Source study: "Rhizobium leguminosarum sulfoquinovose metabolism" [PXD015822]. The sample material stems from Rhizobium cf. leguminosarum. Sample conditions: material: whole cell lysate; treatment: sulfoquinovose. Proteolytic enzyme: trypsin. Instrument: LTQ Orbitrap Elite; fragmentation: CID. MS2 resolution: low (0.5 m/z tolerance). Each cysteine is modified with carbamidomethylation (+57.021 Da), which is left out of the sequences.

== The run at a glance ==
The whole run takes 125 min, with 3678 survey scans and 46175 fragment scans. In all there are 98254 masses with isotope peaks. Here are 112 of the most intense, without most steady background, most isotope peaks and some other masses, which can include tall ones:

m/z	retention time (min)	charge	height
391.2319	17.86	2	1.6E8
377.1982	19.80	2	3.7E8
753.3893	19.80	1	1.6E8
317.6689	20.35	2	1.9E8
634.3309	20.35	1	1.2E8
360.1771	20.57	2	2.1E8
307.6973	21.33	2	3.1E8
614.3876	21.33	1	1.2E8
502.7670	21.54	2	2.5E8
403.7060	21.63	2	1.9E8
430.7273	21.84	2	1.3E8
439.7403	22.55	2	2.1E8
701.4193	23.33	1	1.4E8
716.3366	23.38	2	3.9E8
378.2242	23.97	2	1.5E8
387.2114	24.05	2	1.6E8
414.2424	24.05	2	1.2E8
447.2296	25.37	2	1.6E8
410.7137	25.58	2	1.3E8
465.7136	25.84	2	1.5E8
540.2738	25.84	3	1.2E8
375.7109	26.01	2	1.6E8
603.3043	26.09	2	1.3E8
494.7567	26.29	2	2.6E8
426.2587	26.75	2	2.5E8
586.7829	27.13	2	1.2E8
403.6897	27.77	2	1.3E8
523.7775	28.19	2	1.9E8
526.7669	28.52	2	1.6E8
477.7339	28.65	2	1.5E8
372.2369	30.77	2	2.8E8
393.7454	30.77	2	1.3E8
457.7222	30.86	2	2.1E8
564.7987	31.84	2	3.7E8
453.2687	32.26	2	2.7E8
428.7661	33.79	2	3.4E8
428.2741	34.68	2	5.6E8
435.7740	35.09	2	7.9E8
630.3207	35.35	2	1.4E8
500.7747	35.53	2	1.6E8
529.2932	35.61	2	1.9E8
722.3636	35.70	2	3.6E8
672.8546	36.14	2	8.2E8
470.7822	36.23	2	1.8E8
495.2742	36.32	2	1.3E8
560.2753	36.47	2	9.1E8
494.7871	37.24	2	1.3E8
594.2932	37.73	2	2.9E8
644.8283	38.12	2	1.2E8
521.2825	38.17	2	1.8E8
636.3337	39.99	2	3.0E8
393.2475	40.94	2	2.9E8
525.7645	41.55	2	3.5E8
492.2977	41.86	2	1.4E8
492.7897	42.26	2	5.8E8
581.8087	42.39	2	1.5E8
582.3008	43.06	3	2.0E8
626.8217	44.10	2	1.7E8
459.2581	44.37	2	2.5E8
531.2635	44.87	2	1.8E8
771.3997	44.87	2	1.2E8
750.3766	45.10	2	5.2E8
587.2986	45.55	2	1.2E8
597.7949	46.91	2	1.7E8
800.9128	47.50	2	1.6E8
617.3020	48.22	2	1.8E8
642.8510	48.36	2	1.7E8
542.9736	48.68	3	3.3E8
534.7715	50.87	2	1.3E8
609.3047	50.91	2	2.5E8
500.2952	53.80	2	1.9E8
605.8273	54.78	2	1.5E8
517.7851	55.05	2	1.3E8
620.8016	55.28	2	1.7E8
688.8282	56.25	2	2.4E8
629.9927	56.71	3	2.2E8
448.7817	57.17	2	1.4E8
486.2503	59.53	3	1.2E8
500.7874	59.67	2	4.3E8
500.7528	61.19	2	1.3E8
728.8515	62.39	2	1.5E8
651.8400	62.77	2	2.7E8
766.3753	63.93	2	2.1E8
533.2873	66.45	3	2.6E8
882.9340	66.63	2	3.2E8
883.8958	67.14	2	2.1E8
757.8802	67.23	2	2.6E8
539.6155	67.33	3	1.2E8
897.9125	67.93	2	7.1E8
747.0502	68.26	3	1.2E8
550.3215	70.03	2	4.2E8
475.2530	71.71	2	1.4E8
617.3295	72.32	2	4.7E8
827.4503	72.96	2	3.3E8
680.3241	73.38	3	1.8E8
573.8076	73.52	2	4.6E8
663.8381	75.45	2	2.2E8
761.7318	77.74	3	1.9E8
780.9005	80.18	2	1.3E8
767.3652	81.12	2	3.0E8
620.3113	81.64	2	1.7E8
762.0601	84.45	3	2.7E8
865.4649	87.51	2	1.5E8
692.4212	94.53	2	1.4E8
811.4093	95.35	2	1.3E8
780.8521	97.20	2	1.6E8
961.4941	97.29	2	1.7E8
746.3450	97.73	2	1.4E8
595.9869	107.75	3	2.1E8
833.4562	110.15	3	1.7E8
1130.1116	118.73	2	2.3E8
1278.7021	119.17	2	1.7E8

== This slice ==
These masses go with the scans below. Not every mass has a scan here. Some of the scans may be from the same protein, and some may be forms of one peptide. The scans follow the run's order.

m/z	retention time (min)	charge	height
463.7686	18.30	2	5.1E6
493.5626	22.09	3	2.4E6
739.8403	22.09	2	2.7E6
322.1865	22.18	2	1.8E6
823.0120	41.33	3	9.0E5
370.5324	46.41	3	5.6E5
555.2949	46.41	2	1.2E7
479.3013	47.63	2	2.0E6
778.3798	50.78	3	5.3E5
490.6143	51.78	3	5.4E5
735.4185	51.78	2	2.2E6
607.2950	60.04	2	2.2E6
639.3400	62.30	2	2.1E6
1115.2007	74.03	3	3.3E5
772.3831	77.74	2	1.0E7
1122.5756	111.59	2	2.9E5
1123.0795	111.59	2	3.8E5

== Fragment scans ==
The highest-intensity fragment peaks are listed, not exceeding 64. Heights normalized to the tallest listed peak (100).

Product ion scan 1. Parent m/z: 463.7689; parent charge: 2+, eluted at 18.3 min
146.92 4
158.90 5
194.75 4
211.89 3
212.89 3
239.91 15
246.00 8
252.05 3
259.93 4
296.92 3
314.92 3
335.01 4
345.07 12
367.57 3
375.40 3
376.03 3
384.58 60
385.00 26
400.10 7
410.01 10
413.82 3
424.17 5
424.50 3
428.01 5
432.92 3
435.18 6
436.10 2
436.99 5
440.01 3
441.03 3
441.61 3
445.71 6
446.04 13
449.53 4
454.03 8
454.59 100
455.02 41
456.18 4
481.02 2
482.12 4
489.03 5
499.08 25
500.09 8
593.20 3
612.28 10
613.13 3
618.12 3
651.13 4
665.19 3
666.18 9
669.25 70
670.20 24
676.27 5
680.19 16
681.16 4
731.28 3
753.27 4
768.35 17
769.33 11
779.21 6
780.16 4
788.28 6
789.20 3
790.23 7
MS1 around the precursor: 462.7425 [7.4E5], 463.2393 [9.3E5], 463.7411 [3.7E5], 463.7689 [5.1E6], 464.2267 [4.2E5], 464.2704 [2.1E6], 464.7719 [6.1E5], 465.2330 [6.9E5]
Peak annotations:
y1+ +K 146.92
y7+ 669.25
y8+ +V 768.35
y8++ 384.58
b2+ +SA 158.90
b6+ 499.08
b7+ +I 612.28
y4-H2O+ 410.01
b3-H2O+ 239.91
prec-H2O++ 454.59
b6+ 13C 500.09
b7+ 13C 613.13
y7+ 13C 670.20
y8+ 13C 769.33
Putative peptide: SAVPGSIPAK - 10% / SAVPGSLPAK - 10%
I/L variants: identical fragment masses.

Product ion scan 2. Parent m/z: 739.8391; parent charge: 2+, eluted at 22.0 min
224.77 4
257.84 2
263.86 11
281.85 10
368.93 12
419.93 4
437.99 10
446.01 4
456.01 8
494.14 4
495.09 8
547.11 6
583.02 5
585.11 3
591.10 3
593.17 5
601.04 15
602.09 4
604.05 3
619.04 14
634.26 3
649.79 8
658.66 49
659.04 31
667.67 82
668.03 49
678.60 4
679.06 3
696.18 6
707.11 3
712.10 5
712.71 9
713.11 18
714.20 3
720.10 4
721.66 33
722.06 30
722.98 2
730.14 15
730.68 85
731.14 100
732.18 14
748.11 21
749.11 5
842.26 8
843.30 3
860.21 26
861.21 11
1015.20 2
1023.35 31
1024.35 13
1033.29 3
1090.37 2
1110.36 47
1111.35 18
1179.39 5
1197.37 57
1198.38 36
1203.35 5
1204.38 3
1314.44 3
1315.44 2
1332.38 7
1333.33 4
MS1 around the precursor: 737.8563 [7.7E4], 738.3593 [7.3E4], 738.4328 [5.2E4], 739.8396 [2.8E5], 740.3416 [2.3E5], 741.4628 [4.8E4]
Peak annotations:
y4+ 446.01
y5+ +T 547.11
y6+ +S 634.26
y8+ +EP 860.21
y9+ +Y 1023.35
y10+ +S 1110.36
y11+ +S 1197.37
y12++ +H 667.67
y13++ +G 696.18
b3+ +SGH 281.85
b4+ +S 368.93
b5+ +S 456.01
b6+ +Y 619.04
b7+ +E 748.11
b10+ +PST 1033.29
b11+ +G 1090.37
b12+ +L 1203.35
b13+ +E 1332.38
y7-H2O+ 713.11
y8-H2O+ 842.26
y11-H2O+ 1179.39
y12-H2O++ 658.66
b3-H2O+ 263.86
b5-H2O+ 437.99
b6-H2O+ 601.04
b7-H2O+ 730.14
b10-H2O+ 1015.20
b13-H2O+ 1314.44
a6+ 591.10
a7+ 720.10
prec-H2O++ 730.68
b6-H2O+ 13C 602.09
b7+ 13C 749.11
y8+ 13C 861.21
y9+ 13C 1024.35
y10+ 13C 1111.35
y11+ 13C 1198.38
b12+ 13C 1204.38
b13-H2O+ 13C 1315.44
b13+ 13C 1333.33
Putative peptide: SGHSSYEPSTGLEK - 99%

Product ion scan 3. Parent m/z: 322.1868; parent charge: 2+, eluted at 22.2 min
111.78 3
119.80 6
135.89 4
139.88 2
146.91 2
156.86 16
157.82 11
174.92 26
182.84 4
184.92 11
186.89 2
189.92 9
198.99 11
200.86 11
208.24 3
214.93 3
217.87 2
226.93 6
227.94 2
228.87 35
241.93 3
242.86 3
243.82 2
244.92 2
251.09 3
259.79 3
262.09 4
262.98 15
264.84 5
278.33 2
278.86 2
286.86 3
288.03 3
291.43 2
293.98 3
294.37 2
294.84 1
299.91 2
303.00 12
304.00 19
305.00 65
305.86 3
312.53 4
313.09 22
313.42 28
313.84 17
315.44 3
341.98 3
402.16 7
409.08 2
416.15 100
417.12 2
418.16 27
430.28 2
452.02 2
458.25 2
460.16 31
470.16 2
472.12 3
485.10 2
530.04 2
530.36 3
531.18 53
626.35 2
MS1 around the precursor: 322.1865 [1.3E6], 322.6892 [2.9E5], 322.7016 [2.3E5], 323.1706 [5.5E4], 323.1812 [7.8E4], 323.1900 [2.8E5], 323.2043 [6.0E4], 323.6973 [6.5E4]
Peak annotations: none made
Putative peptide: unidentified

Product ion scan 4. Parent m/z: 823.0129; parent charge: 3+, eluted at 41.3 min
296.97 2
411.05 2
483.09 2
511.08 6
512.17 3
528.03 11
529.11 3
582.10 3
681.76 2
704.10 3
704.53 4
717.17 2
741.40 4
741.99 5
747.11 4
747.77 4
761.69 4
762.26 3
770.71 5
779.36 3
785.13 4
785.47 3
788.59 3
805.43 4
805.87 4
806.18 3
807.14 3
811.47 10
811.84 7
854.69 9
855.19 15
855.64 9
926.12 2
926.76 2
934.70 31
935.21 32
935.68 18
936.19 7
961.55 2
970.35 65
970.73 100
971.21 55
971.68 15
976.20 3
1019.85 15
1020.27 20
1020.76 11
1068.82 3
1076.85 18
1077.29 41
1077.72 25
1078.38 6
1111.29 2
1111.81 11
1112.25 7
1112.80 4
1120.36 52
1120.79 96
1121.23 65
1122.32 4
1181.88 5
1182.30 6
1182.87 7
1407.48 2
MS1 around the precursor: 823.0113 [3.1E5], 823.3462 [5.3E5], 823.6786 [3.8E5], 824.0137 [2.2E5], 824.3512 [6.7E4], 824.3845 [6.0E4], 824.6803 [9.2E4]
Peak annotations:
y13+ 1407.48
y13++ 704.53
y16++ +ADD 855.19
y17++ +C 934.70
y18++ +A 970.73
y19++ +V 1020.27
y20++ +N 1077.29
y21++ +S 1120.79
b5+ 528.03
y21-H2O++ or y21-NH3++ 1111.81
b5+ 13C 529.11
Putative peptide: NLSNVACADDGSFCDDQVTHGGK - 90%

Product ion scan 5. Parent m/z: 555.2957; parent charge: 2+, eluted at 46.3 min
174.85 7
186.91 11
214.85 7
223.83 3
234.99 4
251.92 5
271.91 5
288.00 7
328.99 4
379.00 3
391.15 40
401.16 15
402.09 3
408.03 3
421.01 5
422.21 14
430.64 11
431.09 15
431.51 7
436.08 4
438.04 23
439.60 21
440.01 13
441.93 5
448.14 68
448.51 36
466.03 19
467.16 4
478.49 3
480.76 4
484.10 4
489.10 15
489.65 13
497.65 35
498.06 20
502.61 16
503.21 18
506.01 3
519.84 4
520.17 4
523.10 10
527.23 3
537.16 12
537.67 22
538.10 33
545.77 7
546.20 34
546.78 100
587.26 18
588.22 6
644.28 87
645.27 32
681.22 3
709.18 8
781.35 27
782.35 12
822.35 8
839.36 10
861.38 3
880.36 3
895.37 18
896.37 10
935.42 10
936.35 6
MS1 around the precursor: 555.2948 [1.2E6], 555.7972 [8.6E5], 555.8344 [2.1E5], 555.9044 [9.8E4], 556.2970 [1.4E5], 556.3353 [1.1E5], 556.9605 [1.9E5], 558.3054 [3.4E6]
Peak annotations:
y2+ +LR 288.00
y3+ +L 401.16
y4+ +W 587.26
y5+ +G 644.28
y6+ +H 781.35
y6++ 391.15
y7+ +N 895.37
y7++ 448.51
y8++ +V 497.65
b3+ +DVN 328.99
b4+ +H 466.03
b5+ +G 523.10
b6+ +W 709.18
b7+ +L 822.35
b8+ +L 935.42
b5-NH3+ 506.01
a2+ 186.91
a6+ 681.22
prec-H2O++ 546.20
y3+ 13C 402.09
b4+ 13C 467.16
y4+ 13C 588.22
y5+ 13C 645.27
y6+ 13C 782.35
y7+ 13C 896.37
b8+ 13C 936.35
Putative peptide: DVNHGWLLR - 99%

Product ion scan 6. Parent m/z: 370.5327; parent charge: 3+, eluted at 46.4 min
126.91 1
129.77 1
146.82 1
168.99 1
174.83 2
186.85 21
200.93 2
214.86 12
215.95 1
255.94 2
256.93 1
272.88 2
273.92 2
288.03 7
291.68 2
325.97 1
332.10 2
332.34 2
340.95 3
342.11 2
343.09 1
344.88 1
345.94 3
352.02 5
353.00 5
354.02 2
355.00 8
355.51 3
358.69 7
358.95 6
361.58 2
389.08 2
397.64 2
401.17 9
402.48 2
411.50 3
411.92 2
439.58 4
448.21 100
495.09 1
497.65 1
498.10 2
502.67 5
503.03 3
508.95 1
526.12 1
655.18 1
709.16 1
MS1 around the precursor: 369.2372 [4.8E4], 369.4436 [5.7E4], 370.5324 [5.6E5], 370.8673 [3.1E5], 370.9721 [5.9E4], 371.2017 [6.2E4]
The same neutral mass as scan 5, in a different charge state and at about the same time. The peaks in common include that scan's y2+, y3+ and y7++.
Peak annotations:
y2+ +LR 288.03
y3+ +L 401.17
y7++ 448.21
b2+ +DV 214.86
b6++ 355.00
b7++ +L 411.50
b6-H2O++ 345.94
a2+ 186.85
Putative peptide: DVNHGWLLR - 95%

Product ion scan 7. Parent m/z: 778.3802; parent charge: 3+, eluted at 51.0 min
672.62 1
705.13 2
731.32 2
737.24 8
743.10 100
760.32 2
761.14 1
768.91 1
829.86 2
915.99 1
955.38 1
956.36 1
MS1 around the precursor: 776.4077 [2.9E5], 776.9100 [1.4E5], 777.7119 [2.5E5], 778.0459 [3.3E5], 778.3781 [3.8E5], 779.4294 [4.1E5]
Peak annotations: none made
Putative peptide: unidentified

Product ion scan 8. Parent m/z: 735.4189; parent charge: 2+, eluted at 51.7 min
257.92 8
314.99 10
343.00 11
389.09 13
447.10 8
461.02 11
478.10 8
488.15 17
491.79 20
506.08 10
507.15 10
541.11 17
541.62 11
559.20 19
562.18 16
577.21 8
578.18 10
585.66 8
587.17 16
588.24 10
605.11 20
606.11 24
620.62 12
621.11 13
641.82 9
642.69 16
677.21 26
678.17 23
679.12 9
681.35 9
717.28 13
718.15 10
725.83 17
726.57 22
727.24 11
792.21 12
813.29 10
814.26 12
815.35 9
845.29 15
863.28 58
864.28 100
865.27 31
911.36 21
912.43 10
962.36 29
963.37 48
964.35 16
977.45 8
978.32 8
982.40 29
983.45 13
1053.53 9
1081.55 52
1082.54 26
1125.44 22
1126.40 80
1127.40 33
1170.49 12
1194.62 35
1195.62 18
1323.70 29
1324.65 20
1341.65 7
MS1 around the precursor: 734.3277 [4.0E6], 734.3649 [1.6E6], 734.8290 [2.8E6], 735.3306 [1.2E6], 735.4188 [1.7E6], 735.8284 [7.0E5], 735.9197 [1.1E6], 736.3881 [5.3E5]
Peak annotations:
y3+ +LEK 389.09
y4+ +V 488.15
y5+ +A 559.20
b6+ 681.35
b8+ +TE 911.36
b9+ +A 982.40
b9++ 491.79
b10+ +V 1081.55
b11+ +L 1194.62
b12+ +E 1323.70
b8-H2O++ 447.10
a10+ 1053.53
prec-H2O++ 726.57
b8+ 13C 912.43
b9+ 13C 983.45
b10+ 13C 1082.54
b11+ 13C 1195.62
b12+ 13C 1324.65
Putative peptide: RIPNSITEAVLEK - 99%

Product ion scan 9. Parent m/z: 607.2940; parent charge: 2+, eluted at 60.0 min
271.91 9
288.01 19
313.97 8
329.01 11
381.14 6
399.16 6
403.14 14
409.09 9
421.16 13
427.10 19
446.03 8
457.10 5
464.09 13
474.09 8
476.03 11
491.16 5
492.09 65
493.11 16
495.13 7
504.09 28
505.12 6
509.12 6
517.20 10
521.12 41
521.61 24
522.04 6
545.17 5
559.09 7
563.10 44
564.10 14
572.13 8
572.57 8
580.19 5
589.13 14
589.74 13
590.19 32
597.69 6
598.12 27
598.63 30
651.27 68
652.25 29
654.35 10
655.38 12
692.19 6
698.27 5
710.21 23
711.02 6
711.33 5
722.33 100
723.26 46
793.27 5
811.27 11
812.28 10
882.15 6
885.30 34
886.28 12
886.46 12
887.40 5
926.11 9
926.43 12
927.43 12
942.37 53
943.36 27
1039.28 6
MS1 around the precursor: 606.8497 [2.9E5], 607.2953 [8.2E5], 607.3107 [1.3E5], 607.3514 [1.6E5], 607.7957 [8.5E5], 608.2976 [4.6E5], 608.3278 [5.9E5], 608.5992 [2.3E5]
Peak annotations:
y2+ +LR 288.01
y3+ +D 403.14
y4+ +T 504.09
y5+ +F 651.27
y6+ +A 722.33
y7+ +Y 885.30
y8+ +G 942.37
y9++ +V 521.12
b3+ +GDV 271.91
b4+ +G 329.01
b5+ +Y 492.09
b6+ +A 563.10
b7+ +F 710.21
b8+ +T 811.27
b9+ +D 926.43
b10+ +L 1039.28
b5-H2O+ 474.09
b6-H2O+ 545.17
b7-H2O+ 692.19
b8-H2O+ 793.27
a5+ 464.09
prec-H2O++ 598.63
b5+ 13C 493.11
y4+ 13C 505.12
b6+ 13C 564.10
y5+ 13C 652.25
b7+ 13C 711.02
y6+ 13C 723.26
y7+ 13C 886.28
y8+ 13C 943.36
Putative peptide: GDVGYAFTDLR - 99%

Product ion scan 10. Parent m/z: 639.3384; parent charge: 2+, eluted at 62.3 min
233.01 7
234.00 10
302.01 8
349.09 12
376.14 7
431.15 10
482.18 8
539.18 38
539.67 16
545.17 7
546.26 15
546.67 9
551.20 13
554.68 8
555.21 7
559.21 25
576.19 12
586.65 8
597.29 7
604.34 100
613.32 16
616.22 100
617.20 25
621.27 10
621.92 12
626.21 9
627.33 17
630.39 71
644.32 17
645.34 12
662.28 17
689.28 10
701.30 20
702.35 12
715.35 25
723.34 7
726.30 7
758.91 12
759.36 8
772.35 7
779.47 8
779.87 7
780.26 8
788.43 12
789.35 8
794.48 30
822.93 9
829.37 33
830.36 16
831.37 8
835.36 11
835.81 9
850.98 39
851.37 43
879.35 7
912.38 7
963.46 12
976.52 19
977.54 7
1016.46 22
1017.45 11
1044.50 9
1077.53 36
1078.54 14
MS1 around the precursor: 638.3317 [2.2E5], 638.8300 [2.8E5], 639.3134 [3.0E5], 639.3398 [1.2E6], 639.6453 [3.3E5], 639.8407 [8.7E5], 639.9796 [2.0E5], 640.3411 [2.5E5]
Peak annotations:
y2+ +SK 234.00
y3+ +D 349.09
y5+ +PI 559.21
y6+ +G 616.22
y7+ +V 715.35
y8+ +N 829.37
y9+ +F 976.52
y10+ +T 1077.53
y10++ 539.18
b3+ +SIT 302.01
b6+ +FNV 662.28
b10+ 1044.50
b4-H2O+ 431.15
b5-H2O+ 545.17
b5-NH3+ 546.26
b6-H2O+ 644.32
b7-H2O+ 701.30
b9-NH3+ 912.38
a10+ 1016.46
prec-H2O++ 630.39
y6+ 13C 617.20
b7-H2O+ 13C 702.35
y8+ 13C 830.36
y9+ 13C 977.54
y10+ 13C 1078.54
Putative peptide: SITFNVGPIDSK - 99%

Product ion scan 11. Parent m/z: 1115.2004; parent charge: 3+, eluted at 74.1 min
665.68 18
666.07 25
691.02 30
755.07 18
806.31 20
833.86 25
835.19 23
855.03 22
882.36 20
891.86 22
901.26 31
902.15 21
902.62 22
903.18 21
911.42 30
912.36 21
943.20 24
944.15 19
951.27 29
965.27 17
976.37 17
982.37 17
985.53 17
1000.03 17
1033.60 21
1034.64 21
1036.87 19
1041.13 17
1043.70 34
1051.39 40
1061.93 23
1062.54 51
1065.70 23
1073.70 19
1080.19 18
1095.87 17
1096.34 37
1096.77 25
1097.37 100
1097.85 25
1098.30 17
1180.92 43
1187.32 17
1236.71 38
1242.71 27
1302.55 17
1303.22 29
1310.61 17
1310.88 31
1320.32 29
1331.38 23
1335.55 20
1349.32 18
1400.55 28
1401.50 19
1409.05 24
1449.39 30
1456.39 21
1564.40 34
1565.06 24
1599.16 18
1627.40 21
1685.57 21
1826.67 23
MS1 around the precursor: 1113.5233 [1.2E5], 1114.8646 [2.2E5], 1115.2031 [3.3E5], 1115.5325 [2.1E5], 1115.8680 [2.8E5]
Peak annotations: none made
Putative peptide: no peptide assigned

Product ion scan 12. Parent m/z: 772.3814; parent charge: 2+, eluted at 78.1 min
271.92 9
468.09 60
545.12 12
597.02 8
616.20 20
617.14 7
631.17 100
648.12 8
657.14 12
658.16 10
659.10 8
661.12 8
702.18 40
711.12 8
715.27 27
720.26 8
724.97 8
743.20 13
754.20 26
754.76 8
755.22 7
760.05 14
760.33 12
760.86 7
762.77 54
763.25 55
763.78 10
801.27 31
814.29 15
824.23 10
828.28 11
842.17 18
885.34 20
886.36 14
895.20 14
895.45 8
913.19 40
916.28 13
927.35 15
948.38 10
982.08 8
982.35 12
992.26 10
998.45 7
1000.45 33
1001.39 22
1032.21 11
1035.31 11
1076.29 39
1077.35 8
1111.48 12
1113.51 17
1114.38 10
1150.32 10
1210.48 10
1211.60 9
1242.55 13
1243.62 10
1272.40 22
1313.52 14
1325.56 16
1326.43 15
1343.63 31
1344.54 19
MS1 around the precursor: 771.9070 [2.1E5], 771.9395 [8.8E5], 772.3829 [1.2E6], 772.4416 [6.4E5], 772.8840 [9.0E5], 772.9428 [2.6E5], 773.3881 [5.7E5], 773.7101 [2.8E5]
Peak annotations:
y2+ +PR 271.92
y4+ +PV 468.09
y5+ +Y 631.17
y6+ +A 702.18
y7+ +V 801.27
y8+ +F 948.38
y9+ +S 1035.31
y10+ +D 1150.32
y11+ +Y 1313.52
y11++ 657.14
b6+ 743.20
b7+ +V 842.17
b8+ +A 913.19
b9+ +Y 1076.29
b11+ +PV 1272.40
y11-H2O++ 648.12
b7-H2O+ 824.23
b8-H2O+ 895.20
prec-H2O++ 763.25
b9+ 13C 1077.35
Putative peptide: MVYDSFVAYPVPR - 99%

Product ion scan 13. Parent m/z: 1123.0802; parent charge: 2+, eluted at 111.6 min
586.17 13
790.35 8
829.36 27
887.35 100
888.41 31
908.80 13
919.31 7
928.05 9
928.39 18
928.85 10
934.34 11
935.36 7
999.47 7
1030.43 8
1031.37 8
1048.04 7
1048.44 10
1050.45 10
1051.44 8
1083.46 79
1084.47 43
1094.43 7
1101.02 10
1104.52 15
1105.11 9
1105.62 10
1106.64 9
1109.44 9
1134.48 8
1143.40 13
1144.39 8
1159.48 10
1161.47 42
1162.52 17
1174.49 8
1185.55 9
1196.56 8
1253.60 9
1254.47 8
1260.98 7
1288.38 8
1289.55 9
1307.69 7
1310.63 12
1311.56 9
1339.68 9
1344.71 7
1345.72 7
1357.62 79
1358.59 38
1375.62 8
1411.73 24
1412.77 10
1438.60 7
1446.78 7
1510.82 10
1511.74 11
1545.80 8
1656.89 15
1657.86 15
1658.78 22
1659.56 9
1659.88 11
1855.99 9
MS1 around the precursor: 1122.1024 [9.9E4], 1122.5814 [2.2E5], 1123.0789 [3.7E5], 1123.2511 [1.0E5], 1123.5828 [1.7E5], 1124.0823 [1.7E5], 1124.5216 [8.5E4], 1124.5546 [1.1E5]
Peak annotations:
y6+ 586.17
y8+ +GF 790.35
y9+ +P 887.35
y11+ +PV 1083.46
y12+ +L 1196.56
y13+ +G 1253.60
y14+ +G 1310.63
y15+ +T 1411.73
y16+ +V 1510.82
b9+ 934.34
b11+ +GG 1048.44
b12+ +L 1161.47
b14+ +PV 1357.62
b16+ +PG 1511.74
b17+ +F 1658.78
b11-H2O+ 1030.43
b12-H2O+ 1143.40
b14-H2O+ 1339.68
y9+ 13C 888.41
b9+ 13C 935.36
y11+ 13C 1084.47
b12-H2O+ 13C 1144.39
b12+ 13C 1162.52
y13+ 13C 1254.47
y14+ 13C 1311.56
b14+ 13C 1358.59
y15+ 13C 1412.77
Putative peptide: DGFDVTVVTGGLPVPGFPGEGVK via the M+1 peak - 90%

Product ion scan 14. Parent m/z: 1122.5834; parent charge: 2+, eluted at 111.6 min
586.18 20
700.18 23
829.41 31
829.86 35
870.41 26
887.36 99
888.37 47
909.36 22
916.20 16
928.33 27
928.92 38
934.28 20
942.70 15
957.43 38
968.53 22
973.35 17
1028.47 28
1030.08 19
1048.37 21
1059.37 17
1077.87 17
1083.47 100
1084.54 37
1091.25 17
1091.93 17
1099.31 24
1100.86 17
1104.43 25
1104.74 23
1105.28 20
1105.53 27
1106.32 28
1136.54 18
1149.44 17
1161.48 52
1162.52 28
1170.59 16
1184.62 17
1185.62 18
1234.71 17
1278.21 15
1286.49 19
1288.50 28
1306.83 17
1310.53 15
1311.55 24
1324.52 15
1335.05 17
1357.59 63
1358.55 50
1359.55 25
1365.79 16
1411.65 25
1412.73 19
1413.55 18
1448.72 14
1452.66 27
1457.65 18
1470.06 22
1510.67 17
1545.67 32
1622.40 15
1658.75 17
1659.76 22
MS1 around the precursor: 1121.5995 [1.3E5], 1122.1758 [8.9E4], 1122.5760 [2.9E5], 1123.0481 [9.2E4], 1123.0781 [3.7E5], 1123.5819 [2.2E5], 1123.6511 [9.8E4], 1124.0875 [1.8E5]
Peak annotations:
y6+ 586.18
y9+ +PGF 887.36
y11+ +PV 1083.47
y14+ +GGL 1310.53
y15+ +T 1411.65
y16+ +V 1510.67
b9+ 934.28
b11+ +GG 1048.37
b12+ +L 1161.48
b14+ +PV 1357.59
b17+ +PGF 1658.75
b10-H2O+ 973.35
y9+ 13C 888.37
y11+ 13C 1084.54
b12+ 13C 1162.52
b14+ 13C 1358.55
y15+ 13C 1412.73
b17+ 13C 1659.76
Putative peptide: DGFDVTVVTGGLPVPGFPGEGVK - 90%

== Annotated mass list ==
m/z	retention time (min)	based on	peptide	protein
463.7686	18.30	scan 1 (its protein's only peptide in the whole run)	SAVPGSIPAK (only a guess)	Sugar ABC transporter ATP-binding protein (A0A154IGM0), if the peptide is right (rests on one peptide)
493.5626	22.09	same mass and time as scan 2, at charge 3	SGHSSYEPSTGLEK	Cytochrome b (A0A1L3Z558)
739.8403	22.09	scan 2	SGHSSYEPSTGLEK	Cytochrome b (A0A1L3Z558)
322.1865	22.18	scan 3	not assigned	-
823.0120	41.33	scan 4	NLSNVACADDGSFCDDQVTHGGK	Porin family protein (A0A7Y2W499)
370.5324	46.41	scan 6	DVNHGWLLR	Cytochrome b (A0A1L3Z558)
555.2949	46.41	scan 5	DVNHGWLLR	Cytochrome b (A0A1L3Z558)
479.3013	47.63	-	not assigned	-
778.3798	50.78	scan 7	not assigned	-
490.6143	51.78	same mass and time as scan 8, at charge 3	RIPNSITEAVLEK	Cytochrome b (A0A1L3Z558)
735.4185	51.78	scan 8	RIPNSITEAVLEK	Cytochrome b (A0A1L3Z558)
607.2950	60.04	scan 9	GDVGYAFTDLR	Porin family protein (A0A7Y2W499)
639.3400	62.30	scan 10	SITFNVGPIDSK	Cytochrome b (A0A1L3Z558)
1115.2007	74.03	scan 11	not assigned	-
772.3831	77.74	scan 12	MVYDSFVAYPVPR	Cytochrome b (A0A1L3Z558)
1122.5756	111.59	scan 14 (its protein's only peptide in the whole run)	DGFDVTVVTGGLPVPGFPGEGVK	Glycosyl transferase (A0A2K9ZEE2) (rests on one peptide)
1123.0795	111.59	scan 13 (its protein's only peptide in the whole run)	DGFDVTVVTGGLPVPGFPGEGVK via the M+1 peak	Glycosyl transferase (A0A2K9ZEE2) (rests on one peptide)

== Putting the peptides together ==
- Scans 2, 5, 6, 8, 10 and 12: 5 peptides of Cytochrome b (BMW22_03110, A0A1L3Z558, Rhizobium leguminosarum). These scans cover residues 2-15, 26-38, 85-93, 300-311 and 401-413 of its 426 residues.
- Scans 4 and 9: 2 peptides of Porin family protein (HLI17_03705, A0A7Y2W499, Rhizobium laguerreae). These scans cover residues 48-58 and 169-191 of its 278 residues.